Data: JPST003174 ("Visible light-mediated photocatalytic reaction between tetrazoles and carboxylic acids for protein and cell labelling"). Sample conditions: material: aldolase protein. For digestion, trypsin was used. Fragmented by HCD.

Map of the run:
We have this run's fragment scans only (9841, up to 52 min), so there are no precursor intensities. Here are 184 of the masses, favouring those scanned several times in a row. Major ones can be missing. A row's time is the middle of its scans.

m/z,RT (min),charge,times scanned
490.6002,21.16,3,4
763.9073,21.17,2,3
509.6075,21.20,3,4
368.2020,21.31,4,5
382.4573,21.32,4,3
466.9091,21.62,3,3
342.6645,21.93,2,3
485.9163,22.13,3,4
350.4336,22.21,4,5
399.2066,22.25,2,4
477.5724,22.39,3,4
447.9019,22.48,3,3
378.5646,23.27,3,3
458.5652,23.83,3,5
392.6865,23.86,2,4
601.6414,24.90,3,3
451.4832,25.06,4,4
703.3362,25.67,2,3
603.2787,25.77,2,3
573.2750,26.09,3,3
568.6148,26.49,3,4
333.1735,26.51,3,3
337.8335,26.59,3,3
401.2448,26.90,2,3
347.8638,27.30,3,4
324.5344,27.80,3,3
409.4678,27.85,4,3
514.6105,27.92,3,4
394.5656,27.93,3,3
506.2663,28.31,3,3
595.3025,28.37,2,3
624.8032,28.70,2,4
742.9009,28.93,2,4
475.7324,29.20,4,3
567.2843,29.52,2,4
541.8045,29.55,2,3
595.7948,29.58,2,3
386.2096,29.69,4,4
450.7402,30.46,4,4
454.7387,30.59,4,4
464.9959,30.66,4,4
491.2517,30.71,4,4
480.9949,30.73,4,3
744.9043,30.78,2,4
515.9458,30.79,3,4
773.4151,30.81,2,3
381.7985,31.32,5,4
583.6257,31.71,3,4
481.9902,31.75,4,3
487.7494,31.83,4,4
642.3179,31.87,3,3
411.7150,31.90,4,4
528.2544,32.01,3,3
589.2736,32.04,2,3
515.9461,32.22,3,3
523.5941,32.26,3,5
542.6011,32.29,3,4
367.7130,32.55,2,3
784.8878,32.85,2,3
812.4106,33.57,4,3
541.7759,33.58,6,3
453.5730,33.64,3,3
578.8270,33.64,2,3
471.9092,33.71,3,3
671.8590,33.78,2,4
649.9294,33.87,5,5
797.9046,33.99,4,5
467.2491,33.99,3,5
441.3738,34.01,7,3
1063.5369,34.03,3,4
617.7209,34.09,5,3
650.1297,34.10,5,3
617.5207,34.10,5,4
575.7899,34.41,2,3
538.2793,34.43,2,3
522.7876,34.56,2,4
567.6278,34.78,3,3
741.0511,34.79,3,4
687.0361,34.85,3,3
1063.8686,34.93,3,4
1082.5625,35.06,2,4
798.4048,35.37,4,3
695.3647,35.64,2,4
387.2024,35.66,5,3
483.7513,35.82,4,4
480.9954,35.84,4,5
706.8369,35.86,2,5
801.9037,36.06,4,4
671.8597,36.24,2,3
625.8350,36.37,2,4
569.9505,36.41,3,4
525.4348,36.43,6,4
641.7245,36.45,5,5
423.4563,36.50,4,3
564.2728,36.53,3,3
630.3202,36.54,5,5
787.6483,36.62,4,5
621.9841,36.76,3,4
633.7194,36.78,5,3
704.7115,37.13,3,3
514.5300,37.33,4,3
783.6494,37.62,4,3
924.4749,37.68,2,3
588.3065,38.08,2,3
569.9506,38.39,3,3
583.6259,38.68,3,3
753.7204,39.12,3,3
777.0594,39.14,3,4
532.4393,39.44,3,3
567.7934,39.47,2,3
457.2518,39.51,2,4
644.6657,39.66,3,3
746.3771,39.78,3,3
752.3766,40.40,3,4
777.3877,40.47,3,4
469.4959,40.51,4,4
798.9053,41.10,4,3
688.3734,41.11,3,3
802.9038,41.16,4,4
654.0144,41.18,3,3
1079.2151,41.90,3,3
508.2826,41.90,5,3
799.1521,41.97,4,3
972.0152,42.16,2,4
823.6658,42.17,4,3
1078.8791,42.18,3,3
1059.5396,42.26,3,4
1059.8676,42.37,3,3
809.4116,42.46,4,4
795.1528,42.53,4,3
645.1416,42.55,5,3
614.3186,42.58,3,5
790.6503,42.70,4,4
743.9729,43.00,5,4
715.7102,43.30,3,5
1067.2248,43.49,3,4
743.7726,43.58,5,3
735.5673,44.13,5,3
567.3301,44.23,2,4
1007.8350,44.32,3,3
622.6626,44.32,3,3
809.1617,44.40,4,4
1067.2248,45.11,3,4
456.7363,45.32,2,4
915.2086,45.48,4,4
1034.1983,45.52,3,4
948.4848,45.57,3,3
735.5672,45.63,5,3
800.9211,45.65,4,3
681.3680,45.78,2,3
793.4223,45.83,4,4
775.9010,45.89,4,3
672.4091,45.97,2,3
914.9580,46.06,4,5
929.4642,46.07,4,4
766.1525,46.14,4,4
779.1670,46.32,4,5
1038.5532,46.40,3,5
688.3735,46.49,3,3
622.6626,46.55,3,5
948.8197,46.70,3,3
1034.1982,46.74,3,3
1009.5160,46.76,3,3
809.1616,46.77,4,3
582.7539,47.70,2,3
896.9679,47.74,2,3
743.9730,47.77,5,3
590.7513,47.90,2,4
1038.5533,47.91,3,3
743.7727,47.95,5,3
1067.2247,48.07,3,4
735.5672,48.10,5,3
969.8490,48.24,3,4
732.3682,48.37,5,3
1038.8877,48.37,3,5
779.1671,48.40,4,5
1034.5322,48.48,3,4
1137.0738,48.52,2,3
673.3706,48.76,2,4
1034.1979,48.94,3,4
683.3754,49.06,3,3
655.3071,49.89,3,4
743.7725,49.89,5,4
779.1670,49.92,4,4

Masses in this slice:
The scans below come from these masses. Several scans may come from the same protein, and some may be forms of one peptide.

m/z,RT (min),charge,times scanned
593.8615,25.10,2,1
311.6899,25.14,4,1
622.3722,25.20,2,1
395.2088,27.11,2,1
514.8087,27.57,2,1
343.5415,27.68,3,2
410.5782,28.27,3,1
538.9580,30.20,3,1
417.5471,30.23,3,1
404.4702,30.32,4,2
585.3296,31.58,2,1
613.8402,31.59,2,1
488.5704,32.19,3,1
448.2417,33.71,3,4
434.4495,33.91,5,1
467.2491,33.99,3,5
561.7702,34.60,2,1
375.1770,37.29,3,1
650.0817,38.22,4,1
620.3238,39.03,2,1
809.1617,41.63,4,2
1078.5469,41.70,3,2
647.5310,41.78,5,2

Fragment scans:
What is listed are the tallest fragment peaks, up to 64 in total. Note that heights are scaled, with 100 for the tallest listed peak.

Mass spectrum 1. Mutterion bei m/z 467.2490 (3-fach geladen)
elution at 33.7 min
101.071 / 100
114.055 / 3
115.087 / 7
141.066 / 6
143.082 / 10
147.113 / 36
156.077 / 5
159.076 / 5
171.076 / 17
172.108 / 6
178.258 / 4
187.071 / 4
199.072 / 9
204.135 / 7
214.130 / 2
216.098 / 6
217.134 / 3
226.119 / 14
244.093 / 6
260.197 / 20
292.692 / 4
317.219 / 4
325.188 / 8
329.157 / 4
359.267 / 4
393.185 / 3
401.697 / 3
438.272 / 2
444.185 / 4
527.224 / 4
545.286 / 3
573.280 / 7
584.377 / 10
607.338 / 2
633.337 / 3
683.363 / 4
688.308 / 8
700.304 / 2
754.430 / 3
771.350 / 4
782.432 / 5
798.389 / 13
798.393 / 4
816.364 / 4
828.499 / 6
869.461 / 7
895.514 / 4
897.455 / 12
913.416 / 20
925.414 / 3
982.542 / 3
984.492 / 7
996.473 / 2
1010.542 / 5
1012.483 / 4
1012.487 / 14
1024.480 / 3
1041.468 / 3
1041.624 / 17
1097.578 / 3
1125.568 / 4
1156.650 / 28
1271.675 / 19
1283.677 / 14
Call: [+57.0215]-ADDGRPFPQVIK, tentative, 45%; else ADD[+57.0215]GRPFPQVIK, speculative, 25%; else AD[+57.0215]DGRPFPQVIK, speculative, 15%
The doubt is over which residue is modified.
What each peak is, assuming the first:
101.071 a1
147.113 y1
214.130 internal GR
216.098 a2
226.119 internal PQ
244.093 b2
260.197 y2
292.692 y5 2+
325.188 internal PQV
329.157 internal DGR
359.267 y3
438.272 internal PQVI
444.185 internal DDGR
584.377 y5
816.364 b7
828.499 y7
913.416 b8
1041.468 b9
1041.624 y9
1156.650 y10
1271.675 y11

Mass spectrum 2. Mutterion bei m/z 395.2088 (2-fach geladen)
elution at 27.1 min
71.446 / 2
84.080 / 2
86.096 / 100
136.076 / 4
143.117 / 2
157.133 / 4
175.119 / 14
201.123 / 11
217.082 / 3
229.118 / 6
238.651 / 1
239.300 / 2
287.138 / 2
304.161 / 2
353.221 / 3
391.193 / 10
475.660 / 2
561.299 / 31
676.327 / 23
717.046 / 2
Call: LDGLSER, firm, 98%
What each peak is:
86.096 immonium L/I
175.119 y1
201.123 a2
217.082 internal SE
229.118 b2
287.138 y2-NH3
304.161 y2
391.193 y3
561.299 y5
676.327 y6

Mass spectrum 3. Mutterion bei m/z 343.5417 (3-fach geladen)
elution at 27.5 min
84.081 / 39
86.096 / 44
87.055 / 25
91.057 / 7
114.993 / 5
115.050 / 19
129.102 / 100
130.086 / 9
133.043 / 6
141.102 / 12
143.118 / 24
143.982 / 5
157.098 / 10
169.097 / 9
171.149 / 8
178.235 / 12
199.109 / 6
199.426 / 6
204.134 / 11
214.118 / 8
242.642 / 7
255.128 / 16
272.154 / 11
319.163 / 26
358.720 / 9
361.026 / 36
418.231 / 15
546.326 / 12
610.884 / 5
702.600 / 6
Call: GGVVGIKVD[+57.0215]K, fair, 70%
What each peak is:
84.081 immonium K-NH3
86.096 immonium L/I
87.055 a2
115.050 b2
129.102 y1-H2O
130.086 y1-NH3
214.118 b3
319.163 y2
358.720 y6 2+
418.231 y3
546.326 y4

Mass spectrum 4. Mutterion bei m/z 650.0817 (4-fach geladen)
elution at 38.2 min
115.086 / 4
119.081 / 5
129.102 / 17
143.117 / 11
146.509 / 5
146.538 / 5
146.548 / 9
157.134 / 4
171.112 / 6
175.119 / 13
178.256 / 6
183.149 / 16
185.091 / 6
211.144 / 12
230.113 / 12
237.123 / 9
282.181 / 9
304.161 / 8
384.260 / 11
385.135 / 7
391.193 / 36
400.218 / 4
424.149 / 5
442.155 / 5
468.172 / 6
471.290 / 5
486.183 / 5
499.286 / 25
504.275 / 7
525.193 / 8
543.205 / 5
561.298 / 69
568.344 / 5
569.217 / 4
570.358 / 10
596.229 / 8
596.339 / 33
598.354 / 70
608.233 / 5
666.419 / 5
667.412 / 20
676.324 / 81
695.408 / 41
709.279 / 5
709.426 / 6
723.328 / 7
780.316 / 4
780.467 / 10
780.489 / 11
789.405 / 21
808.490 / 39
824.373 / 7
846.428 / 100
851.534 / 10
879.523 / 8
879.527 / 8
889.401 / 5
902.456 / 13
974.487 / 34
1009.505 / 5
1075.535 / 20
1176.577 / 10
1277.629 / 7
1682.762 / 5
Compared with scan 2, the neutral mass is about 1807.89 Da heavier. Shared peaks include that scan's y1, y2, y3, y5 and y6.
Call: VDKGVVPLAGT[-18.0106]DGETTTQGLDGLSER, tentative, 55%; else VDKGVVPLAGTDGET[-18.0106]TTQGLDGLSER, speculative, 10%; else VDKGVVPLAGTDGE[-18.0106]TTTQGLDGLSER, speculative, 10%
The doubt is over which residue is modified.
What each peak is, assuming the first:
143.117 internal GL-CO
171.112 internal GL
175.119 y1
183.149 internal PL-CO
211.144 internal PL
230.113 internal TQ
282.181 internal PLA
304.161 y2
384.260 internal KGVV
385.135 internal T[-18.0106]DGE
391.193 y3
400.218 b4
471.290 a5
499.286 b5
504.275 y4
561.298 y5
570.358 a6
598.354 b6
667.412 a7
676.324 y6
695.408 b7
789.405 y7
808.490 b8
846.428 y8
851.534 a9
879.527 b9
974.487 y9
1075.535 y10
1176.577 y11
1277.629 y12

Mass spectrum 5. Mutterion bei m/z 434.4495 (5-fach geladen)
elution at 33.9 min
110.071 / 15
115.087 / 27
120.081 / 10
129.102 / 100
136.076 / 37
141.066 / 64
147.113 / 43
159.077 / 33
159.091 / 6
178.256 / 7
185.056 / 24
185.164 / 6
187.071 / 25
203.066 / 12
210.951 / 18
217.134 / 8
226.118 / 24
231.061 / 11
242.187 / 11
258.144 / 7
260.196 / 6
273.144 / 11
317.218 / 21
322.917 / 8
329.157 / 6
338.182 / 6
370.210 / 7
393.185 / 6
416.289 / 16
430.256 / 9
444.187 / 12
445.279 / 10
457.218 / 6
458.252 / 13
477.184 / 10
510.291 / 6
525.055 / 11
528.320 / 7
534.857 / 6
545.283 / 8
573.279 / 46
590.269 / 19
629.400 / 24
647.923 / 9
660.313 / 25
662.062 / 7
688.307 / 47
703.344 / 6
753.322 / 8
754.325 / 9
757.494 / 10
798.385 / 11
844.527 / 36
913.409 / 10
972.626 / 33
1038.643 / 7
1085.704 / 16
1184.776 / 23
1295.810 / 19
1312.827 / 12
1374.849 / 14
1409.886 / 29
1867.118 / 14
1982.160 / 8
Call: ADDGRPFPQVIKSKGGVVGIK, firm, 99%
What each peak is:
120.081 immonium F
129.102 y1-H2O
147.113 y1
159.077 a2
187.071 b2
242.187 y2-H2O
260.196 y2
317.218 y3
329.157 internal DGR
416.289 y4
444.187 internal DDGR
458.252 internal GRPF
629.400 y7
647.923 y13-H2O 2+
757.494 y8
844.527 y9
972.626 y10
1085.704 y11
1184.776 y12
1295.810 y13-NH3
1312.827 y13
1409.886 y14
1867.118 y18
1982.160 y19

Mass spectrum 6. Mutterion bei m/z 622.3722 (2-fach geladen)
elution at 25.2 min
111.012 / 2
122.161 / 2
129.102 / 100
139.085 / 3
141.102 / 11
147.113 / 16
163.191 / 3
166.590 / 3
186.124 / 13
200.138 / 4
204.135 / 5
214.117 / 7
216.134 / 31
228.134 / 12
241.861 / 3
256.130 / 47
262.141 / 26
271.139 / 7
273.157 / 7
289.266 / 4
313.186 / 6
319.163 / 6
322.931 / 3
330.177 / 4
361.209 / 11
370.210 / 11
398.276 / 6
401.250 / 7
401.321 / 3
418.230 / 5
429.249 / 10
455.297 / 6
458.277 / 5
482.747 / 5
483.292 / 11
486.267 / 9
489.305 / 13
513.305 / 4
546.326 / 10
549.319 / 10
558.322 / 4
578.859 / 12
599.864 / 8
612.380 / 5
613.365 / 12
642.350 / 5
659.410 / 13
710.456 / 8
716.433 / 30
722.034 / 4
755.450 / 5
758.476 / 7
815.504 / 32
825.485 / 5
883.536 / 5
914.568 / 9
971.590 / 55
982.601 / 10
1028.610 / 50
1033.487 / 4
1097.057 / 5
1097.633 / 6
Call: SKGGVVGIK[+57.0215]VDK, tentative, 50%
What each peak is:
129.102 y1-H2O
147.113 y1
186.124 internal KG
214.117 internal GGV
216.134 b2
256.130 b3-NH3
262.141 y2
273.157 b3
313.186 internal GGVV
330.177 b4
361.209 y3
398.276 internal IK[+57.0215]V
401.250 a5
429.249 b5
455.297 internal VGIK[+57.0215]
483.292 b10-NH3 2+
513.305 internal IK[+57.0215]VD
546.326 y4
549.319 b11 2+
578.859 y11 2+
613.365 precursor-H2O 2+
659.410 y5
716.433 y6
815.504 y7
883.536 b9
914.568 y8
971.590 y9
982.601 b10
1028.610 y10
1097.633 b11

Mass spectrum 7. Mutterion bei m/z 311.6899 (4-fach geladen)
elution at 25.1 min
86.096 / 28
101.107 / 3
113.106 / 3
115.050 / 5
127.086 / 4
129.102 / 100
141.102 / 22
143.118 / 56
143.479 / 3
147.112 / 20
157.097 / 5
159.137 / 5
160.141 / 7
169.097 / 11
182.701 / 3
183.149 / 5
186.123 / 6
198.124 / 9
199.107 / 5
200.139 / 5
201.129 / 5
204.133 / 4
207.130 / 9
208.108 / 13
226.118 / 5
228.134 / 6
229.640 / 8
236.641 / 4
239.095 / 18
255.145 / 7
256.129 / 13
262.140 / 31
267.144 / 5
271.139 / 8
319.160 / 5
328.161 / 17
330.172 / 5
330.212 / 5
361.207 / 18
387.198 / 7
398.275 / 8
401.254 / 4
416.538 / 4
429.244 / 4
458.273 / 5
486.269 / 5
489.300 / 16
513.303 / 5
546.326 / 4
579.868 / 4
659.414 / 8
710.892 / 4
Call: [+57.0215]-SKGGVVGIKVDK, tentative, 50%; else SK[+57.0215]GGVVGIKVDK, speculative, 20%
The doubt is over which residue is modified.
What each peak is, assuming the first:
86.096 immonium L/I
101.107 immonium K
129.102 y1-H2O
147.112 y1
236.641 y4-NH3 2+
255.145 b2-H2O
256.129 b2-NH3
262.140 y2
330.172 b3
330.212 y6 2+
361.207 y3
387.198 b4
398.275 internal VGIK
458.273 a5
486.269 b5
489.300 y4
659.414 y6

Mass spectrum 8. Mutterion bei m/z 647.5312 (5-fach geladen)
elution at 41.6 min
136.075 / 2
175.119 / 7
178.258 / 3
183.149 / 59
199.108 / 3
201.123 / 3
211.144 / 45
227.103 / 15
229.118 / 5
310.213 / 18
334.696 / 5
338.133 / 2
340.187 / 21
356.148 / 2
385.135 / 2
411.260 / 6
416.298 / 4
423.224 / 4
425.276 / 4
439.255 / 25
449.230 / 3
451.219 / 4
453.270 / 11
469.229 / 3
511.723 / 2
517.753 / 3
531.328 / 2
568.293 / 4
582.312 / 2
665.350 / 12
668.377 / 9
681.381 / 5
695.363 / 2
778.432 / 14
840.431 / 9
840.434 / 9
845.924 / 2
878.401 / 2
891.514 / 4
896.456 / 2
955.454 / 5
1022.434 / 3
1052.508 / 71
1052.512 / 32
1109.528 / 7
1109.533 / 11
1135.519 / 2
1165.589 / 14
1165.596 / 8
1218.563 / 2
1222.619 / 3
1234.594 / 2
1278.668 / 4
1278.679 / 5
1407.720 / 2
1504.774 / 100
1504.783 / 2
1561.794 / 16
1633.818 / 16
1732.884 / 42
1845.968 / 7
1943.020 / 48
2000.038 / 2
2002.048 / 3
Call: unidentified

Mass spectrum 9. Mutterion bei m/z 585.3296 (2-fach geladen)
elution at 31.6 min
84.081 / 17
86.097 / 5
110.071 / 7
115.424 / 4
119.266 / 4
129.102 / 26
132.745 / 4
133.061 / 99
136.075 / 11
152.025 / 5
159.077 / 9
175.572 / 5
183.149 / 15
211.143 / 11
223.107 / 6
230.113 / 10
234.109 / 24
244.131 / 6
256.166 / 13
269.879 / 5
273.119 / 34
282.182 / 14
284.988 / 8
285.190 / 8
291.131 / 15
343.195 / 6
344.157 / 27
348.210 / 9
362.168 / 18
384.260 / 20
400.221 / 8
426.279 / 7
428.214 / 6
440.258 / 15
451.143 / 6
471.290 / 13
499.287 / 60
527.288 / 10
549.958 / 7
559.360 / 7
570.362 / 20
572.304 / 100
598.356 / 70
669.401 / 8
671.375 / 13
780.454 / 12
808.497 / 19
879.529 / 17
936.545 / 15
Call: VDKGVVPLAGTN, firm, 99%
What each peak is:
84.081 immonium K-NH3
86.097 immonium L/I
133.061 y1
159.077 internal GT
183.149 internal PL-CO
211.143 internal PL
230.113 internal AGT
234.109 y2
244.131 internal DK
256.166 internal GVV
273.119 y3-H2O
282.182 internal PLA
285.190 internal KGV
291.131 y3
343.195 b3
344.157 y4-H2O
348.210 b7 2+
362.168 y4
384.260 internal KGVV
400.221 b4
471.290 a5
499.287 b5
527.288 y11-NH3 2+
570.362 a6
572.304 y6
598.356 b6
671.375 y7
808.497 b8
879.529 b9
936.545 b10

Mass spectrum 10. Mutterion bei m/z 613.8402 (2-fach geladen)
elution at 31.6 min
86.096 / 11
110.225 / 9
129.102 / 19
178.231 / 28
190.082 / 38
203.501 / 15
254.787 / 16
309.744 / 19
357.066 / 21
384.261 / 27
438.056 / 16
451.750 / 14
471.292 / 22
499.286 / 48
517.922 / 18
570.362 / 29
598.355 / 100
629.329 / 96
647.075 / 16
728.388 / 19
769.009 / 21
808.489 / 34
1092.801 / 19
Compared with scan 9, this peptide measures about 57.02 Da heavier. The peaks in common include scan 9's b5, b6 and b8. Shifted by that mass: that scan's y1 to 190.082 (y2 here), y6 to 629.329 (y7 here), y7 to 728.388 (y8 here).
Call: VDKGVVPLAGTNG, good, 85%
What each peak is:
86.096 immonium L/I
190.082 y2
384.261 internal KGVV
471.292 a5
499.286 b5
570.362 a6
598.355 b6
629.329 y7
728.388 y8
808.489 b8

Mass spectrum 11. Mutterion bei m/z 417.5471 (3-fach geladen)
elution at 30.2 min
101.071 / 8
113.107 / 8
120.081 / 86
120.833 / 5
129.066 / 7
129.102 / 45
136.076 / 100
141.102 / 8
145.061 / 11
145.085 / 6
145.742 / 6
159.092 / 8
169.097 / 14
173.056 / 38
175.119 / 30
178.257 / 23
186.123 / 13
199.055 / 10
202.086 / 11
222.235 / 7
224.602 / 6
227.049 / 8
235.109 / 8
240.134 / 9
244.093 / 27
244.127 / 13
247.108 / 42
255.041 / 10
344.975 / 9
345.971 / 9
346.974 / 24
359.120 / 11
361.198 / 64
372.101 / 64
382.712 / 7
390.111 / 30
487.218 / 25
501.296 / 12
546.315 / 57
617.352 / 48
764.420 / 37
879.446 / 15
Call: KDGADFAK[+57.0215]WR, good, 90%
What each peak is:
101.071 internal GA-CO
120.081 immonium F
129.066 internal GA
145.061 internal DG-CO
159.092 immonium W
173.056 internal DG
175.119 y1
235.109 b5-H2O 2+
244.093 internal DGA
244.127 b2
359.120 internal DGAD
361.198 y2
382.712 y5 2+
487.218 b5
546.315 y3
617.352 y4
764.420 y5
879.446 y6

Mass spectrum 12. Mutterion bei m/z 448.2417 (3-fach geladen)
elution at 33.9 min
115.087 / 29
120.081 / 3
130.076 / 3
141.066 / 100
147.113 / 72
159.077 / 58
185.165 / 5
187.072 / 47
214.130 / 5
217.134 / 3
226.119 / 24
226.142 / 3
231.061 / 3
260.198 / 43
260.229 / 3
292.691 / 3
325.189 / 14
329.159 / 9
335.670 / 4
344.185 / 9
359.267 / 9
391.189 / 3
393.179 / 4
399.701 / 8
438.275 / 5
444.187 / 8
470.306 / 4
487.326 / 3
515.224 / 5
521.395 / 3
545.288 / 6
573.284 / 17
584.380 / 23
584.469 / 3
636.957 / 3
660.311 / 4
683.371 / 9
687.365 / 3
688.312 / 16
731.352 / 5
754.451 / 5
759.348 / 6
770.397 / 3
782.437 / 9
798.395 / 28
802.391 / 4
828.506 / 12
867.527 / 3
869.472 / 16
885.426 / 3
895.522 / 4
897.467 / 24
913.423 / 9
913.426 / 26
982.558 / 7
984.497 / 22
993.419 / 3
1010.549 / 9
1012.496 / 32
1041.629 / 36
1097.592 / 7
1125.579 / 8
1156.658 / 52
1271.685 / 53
Against scan 5, the neutral mass is about 825.51 Da lighter. Recurring here: that scan's b2, y1 and y2. Moved by the same mass: that scan's y12 to 359.267 (y3 here), y13 to 487.326 (y4 here), y14 to 584.380 (y5 here), y18 to 1041.629 (y9 here), y19 to 1156.658 (y10 here).
Call: ADDGRPFPQVIK, firm, 99%
What each peak is:
120.081 immonium F
147.113 y1
159.077 a2
187.072 b2
214.130 internal GR
226.119 internal PQ
231.061 internal DD
260.198 y2
292.691 y5 2+
325.189 internal PQV
329.159 internal DGR
359.267 y3
438.275 internal PQVI
444.187 internal DDGR
470.306 y4-NH3
487.326 y4
515.224 b5
584.380 y5
731.352 a7
759.348 b7
828.506 y7
1041.629 y9
1156.658 y10
1271.685 y11

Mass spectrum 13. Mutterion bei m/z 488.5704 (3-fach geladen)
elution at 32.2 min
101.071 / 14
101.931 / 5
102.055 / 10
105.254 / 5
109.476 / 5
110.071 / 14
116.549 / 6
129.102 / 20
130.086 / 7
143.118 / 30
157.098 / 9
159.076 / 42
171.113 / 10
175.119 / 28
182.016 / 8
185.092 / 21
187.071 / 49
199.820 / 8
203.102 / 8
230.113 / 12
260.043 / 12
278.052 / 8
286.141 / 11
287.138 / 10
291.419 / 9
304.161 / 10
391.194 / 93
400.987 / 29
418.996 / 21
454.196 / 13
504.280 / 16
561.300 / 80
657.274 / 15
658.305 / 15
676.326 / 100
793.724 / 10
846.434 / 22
Relative to scan 2, this peptide measures about 674.29 Da heavier. Recurring here: that scan's y1, y2, y3, y5 and y6.
Call: GETTTQGLDGLSER, firm, 99%
What each peak is:
101.071 immonium Q
102.055 immonium E
143.118 internal GL-CO
159.076 a2
171.113 internal GL
175.119 y1
185.092 internal TT-H2O
187.071 b2
203.102 internal TT
230.113 internal TQ
286.141 internal GLD
287.138 y2-NH3
304.161 y2
391.194 y3
504.280 y4
561.300 y5
676.326 y6
846.434 y8

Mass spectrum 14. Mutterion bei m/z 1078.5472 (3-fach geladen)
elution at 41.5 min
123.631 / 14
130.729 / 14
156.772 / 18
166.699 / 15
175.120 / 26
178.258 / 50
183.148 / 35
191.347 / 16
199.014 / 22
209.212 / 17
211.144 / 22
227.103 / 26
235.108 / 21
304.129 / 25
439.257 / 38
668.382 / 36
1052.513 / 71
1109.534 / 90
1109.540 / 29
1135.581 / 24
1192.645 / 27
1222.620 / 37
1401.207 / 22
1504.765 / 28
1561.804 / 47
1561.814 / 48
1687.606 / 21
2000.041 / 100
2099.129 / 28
Call: YASIC[+57.0215]QQNGIVPIVEPEILPD[+57.0215]GDHDLKR, speculative, 15%; else YASIC[+57.0215]QQNGIVPIVEPEILPDGD[+57.0215]HDLKR, speculative, 15%
The doubt is over which residue is modified.
What each peak is, assuming the first:
175.120 y1
183.148 internal PI-CO
211.144 internal PI
227.103 internal EP
235.108 b2
304.129 b3-H2O
439.257 internal PIVE
668.382 y5
1109.534 y9
1222.620 y10
1561.804 y13
2000.041 y17
2099.129 y18

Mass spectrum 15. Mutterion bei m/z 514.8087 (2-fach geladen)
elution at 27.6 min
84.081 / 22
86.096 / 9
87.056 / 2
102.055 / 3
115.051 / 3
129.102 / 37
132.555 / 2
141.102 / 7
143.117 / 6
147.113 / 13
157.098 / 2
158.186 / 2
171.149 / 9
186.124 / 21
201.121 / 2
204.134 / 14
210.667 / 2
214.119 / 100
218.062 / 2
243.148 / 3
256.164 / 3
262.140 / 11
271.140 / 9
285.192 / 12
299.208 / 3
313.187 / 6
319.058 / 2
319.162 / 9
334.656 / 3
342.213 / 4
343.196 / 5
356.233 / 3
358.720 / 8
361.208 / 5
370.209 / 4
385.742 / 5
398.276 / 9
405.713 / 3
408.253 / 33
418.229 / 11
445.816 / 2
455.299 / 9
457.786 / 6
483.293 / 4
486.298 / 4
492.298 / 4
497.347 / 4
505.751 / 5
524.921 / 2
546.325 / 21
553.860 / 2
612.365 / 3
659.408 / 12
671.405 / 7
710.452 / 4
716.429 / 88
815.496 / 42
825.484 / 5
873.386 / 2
Call: GGVVGIKVDK[+57.0215], tentative, 45%; else GGVVGIKVD[+57.0215]K, speculative, 15%; else GGVVGIK[+57.0215]VDK, speculative, 15%
The doubt is over which residue is modified.
What each peak is, assuming the first:
84.081 immonium K-NH3
86.096 immonium L/I
87.056 a2
115.051 b2
129.102 internal GV-CO
157.098 internal GV
186.124 a3
204.134 y1
214.119 b3
256.164 internal GVV
285.192 a4
299.208 internal GIK
313.187 b4
319.162 y2
342.213 a5
343.196 internal KVD
358.720 y6 2+
370.209 b5
398.276 internal VGIK
408.253 y7 2+
418.229 y3
455.299 a6
457.786 y8 2+
483.293 b6
486.298 y9 2+
546.325 y4
659.408 y5
710.452 b8
716.429 y6
815.496 y7
825.484 b9

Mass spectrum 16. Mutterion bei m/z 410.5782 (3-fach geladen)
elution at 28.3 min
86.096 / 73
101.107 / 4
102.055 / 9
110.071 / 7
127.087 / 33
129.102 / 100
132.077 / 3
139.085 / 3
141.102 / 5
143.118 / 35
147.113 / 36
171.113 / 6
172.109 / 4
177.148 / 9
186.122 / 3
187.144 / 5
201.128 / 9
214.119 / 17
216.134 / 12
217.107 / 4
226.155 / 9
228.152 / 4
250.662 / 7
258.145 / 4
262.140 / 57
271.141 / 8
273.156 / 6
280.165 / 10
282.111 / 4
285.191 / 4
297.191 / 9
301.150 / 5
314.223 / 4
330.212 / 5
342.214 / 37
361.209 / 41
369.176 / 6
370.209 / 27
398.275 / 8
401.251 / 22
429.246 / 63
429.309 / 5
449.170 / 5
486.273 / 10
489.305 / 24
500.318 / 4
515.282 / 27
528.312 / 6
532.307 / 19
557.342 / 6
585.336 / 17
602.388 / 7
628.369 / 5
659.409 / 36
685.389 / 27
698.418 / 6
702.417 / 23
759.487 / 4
Call: SKGGVVGIK[+43.0058]VDK, good, 90%
What each peak is:
86.096 immonium L/I
101.107 immonium K
129.102 y1-H2O
143.118 internal GI-CO
147.113 y1
171.113 internal GI
186.122 internal KG
214.119 internal GGV
216.134 b2
258.145 y4-NH3 2+
262.140 y2
273.156 b3
285.191 internal IK[+43.0058]
342.214 internal GIK[+43.0058]
361.209 y3
401.251 a5
429.246 b5
500.318 a6
515.282 y4-NH3
528.312 b6
532.307 y4
557.342 a7
585.336 b7
628.369 y5-NH3
685.389 y6-NH3
698.418 b8
702.417 y6

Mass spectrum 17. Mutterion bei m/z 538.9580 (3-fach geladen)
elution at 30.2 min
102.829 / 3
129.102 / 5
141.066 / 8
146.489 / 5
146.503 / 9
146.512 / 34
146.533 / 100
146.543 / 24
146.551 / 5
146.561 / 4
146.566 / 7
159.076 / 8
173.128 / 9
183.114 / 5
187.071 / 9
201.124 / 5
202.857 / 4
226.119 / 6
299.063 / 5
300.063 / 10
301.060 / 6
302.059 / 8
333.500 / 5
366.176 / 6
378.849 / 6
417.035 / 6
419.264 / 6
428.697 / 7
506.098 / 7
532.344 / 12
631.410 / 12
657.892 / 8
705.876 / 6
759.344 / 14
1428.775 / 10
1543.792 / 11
Against scan 12, the neutral mass is about 272.15 Da heavier. Recurring here: scan 12's b2 and b7. Shifted by that mass: scan 12's y1 to 419.264 (y3 here), y2 to 532.344 (y4 here), y3 to 631.410 (y5 here), y10 to 1428.775 (y12 here).
Call: ADDGRPFPQVIK[+57.0215]SK, fair, 70%
What each peak is:
129.102 y1-H2O
159.076 a2
187.071 b2
419.264 y3
428.697 b8 2+
532.344 y4
631.410 y5
759.344 b7
1428.775 y12
1543.792 y13

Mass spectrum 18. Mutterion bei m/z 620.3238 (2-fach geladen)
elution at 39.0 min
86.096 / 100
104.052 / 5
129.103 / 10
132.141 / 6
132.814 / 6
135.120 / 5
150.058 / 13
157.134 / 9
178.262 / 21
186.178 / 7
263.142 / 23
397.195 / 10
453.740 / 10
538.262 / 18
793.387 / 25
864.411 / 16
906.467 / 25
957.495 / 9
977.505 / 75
Call: IGEHTPSALAIM, good, 90%
What each peak is:
86.096 immonium L/I
104.052 immonium M
150.058 y1
263.142 y2
397.195 b8 2+
453.740 b9 2+
538.262 b5
793.387 b8
906.467 b9
977.505 b10

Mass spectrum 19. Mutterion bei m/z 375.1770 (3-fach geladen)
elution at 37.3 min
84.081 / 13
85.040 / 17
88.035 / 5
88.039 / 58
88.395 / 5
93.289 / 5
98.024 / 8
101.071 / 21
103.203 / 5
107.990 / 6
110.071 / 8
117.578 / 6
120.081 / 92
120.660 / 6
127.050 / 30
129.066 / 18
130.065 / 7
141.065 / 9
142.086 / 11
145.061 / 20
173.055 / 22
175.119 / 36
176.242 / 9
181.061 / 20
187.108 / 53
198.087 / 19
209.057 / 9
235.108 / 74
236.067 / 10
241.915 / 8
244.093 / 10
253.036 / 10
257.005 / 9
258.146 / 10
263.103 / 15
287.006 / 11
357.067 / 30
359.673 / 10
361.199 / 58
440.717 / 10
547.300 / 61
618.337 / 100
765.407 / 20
Call: DGADFAK[+58.0055]WR, fair, 75%
What each peak is:
88.039 a1
101.071 internal GA-CO
120.081 immonium F
129.066 internal GA
145.061 a2
173.055 b2
175.119 y1
235.108 internal DF-CO
244.093 b3
258.146 internal AK[+58.0055]
263.103 internal DF
361.199 y2
440.717 y6 2+
547.300 y3
618.337 y4
765.407 y5

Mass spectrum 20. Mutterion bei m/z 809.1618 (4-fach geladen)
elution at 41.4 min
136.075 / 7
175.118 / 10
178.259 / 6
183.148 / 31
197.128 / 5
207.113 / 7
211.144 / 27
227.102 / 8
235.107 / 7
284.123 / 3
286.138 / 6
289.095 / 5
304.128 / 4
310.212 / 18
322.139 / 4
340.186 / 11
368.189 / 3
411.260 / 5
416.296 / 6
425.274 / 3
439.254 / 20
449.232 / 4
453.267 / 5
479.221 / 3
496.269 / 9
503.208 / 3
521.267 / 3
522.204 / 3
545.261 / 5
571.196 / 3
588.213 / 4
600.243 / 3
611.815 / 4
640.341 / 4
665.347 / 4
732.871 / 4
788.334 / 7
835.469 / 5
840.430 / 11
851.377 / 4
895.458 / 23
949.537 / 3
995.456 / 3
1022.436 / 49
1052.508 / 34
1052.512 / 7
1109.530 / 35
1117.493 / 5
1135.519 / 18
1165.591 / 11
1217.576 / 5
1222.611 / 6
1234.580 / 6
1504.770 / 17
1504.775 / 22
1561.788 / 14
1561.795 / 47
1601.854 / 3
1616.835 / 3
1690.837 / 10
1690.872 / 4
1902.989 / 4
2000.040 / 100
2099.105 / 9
Call: YASIC[+57.0215]QQNGIVPIVEPEILPDGDH[+57.0215]DLKR, tentative, 40%; else YASIC[+57.0215]QQNGIVPIVEPEILPDGD[+57.0215]HDLKR, speculative, 15%; else YASIC[+57.0215]QQNGIVPIVEPEILPDGDHD[+57.0215]LKR, speculative, 15%
The doubt is over which residue is modified.
What each peak is, assuming the first:
136.075 immonium Y
175.118 y1
183.148 internal PI-CO
197.128 internal VP
207.113 a2
211.144 internal PI
227.102 internal EP
235.107 b2
289.095 internal C[+57.0215]Q
304.128 b3-H2O
310.212 internal IVP
322.139 b3
340.186 internal PEI
416.296 y3
439.254 internal PIVE
449.232 y7 2+
453.267 internal PEIL
521.267 y13 3+
611.815 y10 2+
665.347 internal PIVEPE
732.871 y12 2+
840.430 y6
851.377 b7
895.458 y15 2+
995.456 y8-NH3
1022.436 b9
1109.530 y9
1135.519 b10
1222.611 y10
1234.580 b11
1561.795 y13
1690.837 y14
1902.989 y16
2000.040 y17
2099.105 y18

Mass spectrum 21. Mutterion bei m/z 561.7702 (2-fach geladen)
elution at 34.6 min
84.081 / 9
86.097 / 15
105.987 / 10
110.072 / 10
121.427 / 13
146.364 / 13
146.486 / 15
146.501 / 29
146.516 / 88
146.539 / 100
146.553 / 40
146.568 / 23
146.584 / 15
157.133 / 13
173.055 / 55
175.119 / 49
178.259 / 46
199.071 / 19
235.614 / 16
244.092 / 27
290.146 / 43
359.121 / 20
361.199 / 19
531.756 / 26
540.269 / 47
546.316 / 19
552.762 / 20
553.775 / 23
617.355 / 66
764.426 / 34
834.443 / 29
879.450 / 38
Compared with scan 11, the neutral mass is about 128.09 Da lighter. Recurring here: that scan's y1, y2, y3, y4, y5 and y6. Shifted by that mass: that scan's b5 to 359.121 (b4 here).
Call: DGADFAK[+57.0215]WR, good, 90%
What each peak is:
173.055 b2
175.119 y1
244.092 b3
359.121 b4
361.199 y2
546.316 y3
552.762 precursor-H2O 2+
617.355 y4
764.426 y5
879.450 y6

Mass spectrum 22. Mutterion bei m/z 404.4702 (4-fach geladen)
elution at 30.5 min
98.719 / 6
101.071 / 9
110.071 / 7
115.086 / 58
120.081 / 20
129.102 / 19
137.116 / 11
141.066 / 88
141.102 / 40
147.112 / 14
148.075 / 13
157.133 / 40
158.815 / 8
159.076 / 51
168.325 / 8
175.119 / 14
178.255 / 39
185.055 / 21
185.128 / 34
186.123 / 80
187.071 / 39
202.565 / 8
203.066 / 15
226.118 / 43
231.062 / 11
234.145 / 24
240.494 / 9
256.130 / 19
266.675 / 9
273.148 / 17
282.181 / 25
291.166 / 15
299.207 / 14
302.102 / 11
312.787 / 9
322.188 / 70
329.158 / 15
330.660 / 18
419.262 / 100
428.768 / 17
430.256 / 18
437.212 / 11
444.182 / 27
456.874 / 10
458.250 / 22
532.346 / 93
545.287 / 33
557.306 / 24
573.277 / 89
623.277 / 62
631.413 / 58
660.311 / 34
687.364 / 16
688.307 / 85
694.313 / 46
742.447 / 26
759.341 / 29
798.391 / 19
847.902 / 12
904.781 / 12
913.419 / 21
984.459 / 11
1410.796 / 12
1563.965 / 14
Relative to scan 12, this peptide measures about 272.15 Da heavier. Shared peaks include scan 12's b2, b7 and y1. Shifted by that mass, divided by the ion's charge: scan 12's y2 to 532.346 (y4 here), y3 to 631.413 (y5 here), y5 2+ to 428.768 (y7 2+ here).
Call: ADDGRPFPQVIK[+57.0215]SK, fair, 70%
What each peak is:
101.071 immonium Q
120.081 immonium F
129.102 y1-H2O
147.112 y1
159.076 a2
187.071 b2
234.145 y2
266.675 y4 2+
302.102 b3
329.158 internal DGR
419.262 y3
428.768 y7 2+
444.182 internal DDGR
458.250 internal GRPF
532.346 y4
631.413 y5
742.447 y6-NH3
759.341 b7
984.459 b9
1410.796 y12-H2O

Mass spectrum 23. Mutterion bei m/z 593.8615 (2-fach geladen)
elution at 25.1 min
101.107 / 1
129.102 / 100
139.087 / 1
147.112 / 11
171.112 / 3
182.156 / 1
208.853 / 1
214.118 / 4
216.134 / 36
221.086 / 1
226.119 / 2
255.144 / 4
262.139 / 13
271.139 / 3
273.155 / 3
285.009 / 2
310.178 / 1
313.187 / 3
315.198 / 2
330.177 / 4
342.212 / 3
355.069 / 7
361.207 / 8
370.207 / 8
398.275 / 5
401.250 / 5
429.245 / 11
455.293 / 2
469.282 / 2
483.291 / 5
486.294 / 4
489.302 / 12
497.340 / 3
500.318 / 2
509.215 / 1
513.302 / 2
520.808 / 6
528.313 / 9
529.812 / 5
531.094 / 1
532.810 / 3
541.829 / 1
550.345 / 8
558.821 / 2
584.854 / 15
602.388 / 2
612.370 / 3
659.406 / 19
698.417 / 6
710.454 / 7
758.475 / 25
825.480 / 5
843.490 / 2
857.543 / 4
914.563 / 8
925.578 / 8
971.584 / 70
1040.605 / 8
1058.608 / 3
Compared with scan 16, this peptide measures about 43.00 Da lighter. The peaks in common include scan 16's b2, b3, b5, b6, b8, y1, y2 and y3. Moved by the same mass: that scan's y4 to 489.302, y6 to 659.406.
Call: SKGGVVGIKVDK, firm, 99%
What each peak is:
101.107 immonium K
129.102 y1-H2O
147.112 y1
171.112 internal GI
214.118 internal GGV
216.134 b2
255.144 b3-H2O
262.139 y2
273.155 b3
313.187 internal GGVV
330.177 b4
342.212 internal KGGV
361.207 y3
398.275 internal VGIK
401.250 a5
429.245 b5
486.294 y10 2+
489.302 y4
500.318 a6
520.808 b11 2+
528.313 b6
541.829 y11-NH3 2+
550.345 y11 2+
584.854 precursor-H2O 2+
602.388 y5
659.406 y6
698.417 b8
758.475 y7
857.543 y8
914.563 y9
925.578 b10
971.584 y10
1040.605 b11

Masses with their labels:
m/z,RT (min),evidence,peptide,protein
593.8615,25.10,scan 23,SKGGVVGIKVDK,ALDOA
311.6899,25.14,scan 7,[+57.0215]-SKGGVVGIKVDK (uncertain),"ALDOA, if the peptide is right"
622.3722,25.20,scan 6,SKGGVVGIK[+57.0215]VDK (uncertain),"ALDOA, if the peptide is right"
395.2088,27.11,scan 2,LDGLSER,ALDOA (or a close relative)
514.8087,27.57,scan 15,GGVVGIKVDK[+57.0215] (only a guess),"ALDOA, if the peptide is right"
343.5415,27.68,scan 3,GGVVGIKVD[+57.0215]K (uncertain),"ALDOA, if the peptide is right"
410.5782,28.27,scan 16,SKGGVVGIK[+43.0058]VDK,ALDOA
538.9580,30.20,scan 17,ADDGRPFPQVIK[+57.0215]SK (uncertain),"ALDOA, if the peptide is right"
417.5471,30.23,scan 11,KDGADFAK[+57.0215]WR,ALDOA
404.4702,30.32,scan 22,ADDGRPFPQVIK[+57.0215]SK (uncertain),"ALDOA, if the peptide is right"
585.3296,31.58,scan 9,VDKGVVPLAGTN,ALDOA
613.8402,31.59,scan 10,VDKGVVPLAGTNG,ALDOA
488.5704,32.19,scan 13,GETTTQGLDGLSER,ALDOA
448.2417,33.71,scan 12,ADDGRPFPQVIK,ALDOA
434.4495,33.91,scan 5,ADDGRPFPQVIKSKGGVVGIK,ALDOA
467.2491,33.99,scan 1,[+57.0215]-ADDGRPFPQVIK (site uncertain),ALDOA
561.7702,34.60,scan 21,DGADFAK[+57.0215]WR,ALDOA
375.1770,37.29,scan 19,DGADFAK[+58.0055]WR (uncertain),"ALDOA, if the peptide is right"
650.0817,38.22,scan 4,VDKGVVPLAGT[-18.0106]DGETTTQGLDGLSER (uncertain),"ALDOA (or a close relative), if the peptide is right"
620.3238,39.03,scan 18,IGEHTPSALAIM,ALDOA
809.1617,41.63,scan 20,YASIC[+57.0215]QQNGIVPIVEPEILPDGDH[+57.0215]DLKR (only a guess),"ALDOA, if the peptide is right"
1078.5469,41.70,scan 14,YASIC[+57.0215]QQNGIVPIVEPEILPD[+57.0215]GDHDLKR (only a guess),"ALDOA, if the peptide is right"
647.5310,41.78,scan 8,unknown,-

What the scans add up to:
- Scans 1, 2, 5, 9, 10, 11, 12, 13, 16, 18, 21 and 23: 10 peptides of Fructose-bisphosphate aldolase A (ALDOA, P00883). These scans cover residues 88-134, 140-149 and 154-165 of its 364 residues. 1 of the peptides could also come from a close relative. Scans 3, 4, 6, 7, 14, 15, 17, 19, 20 and 22 may belong here too.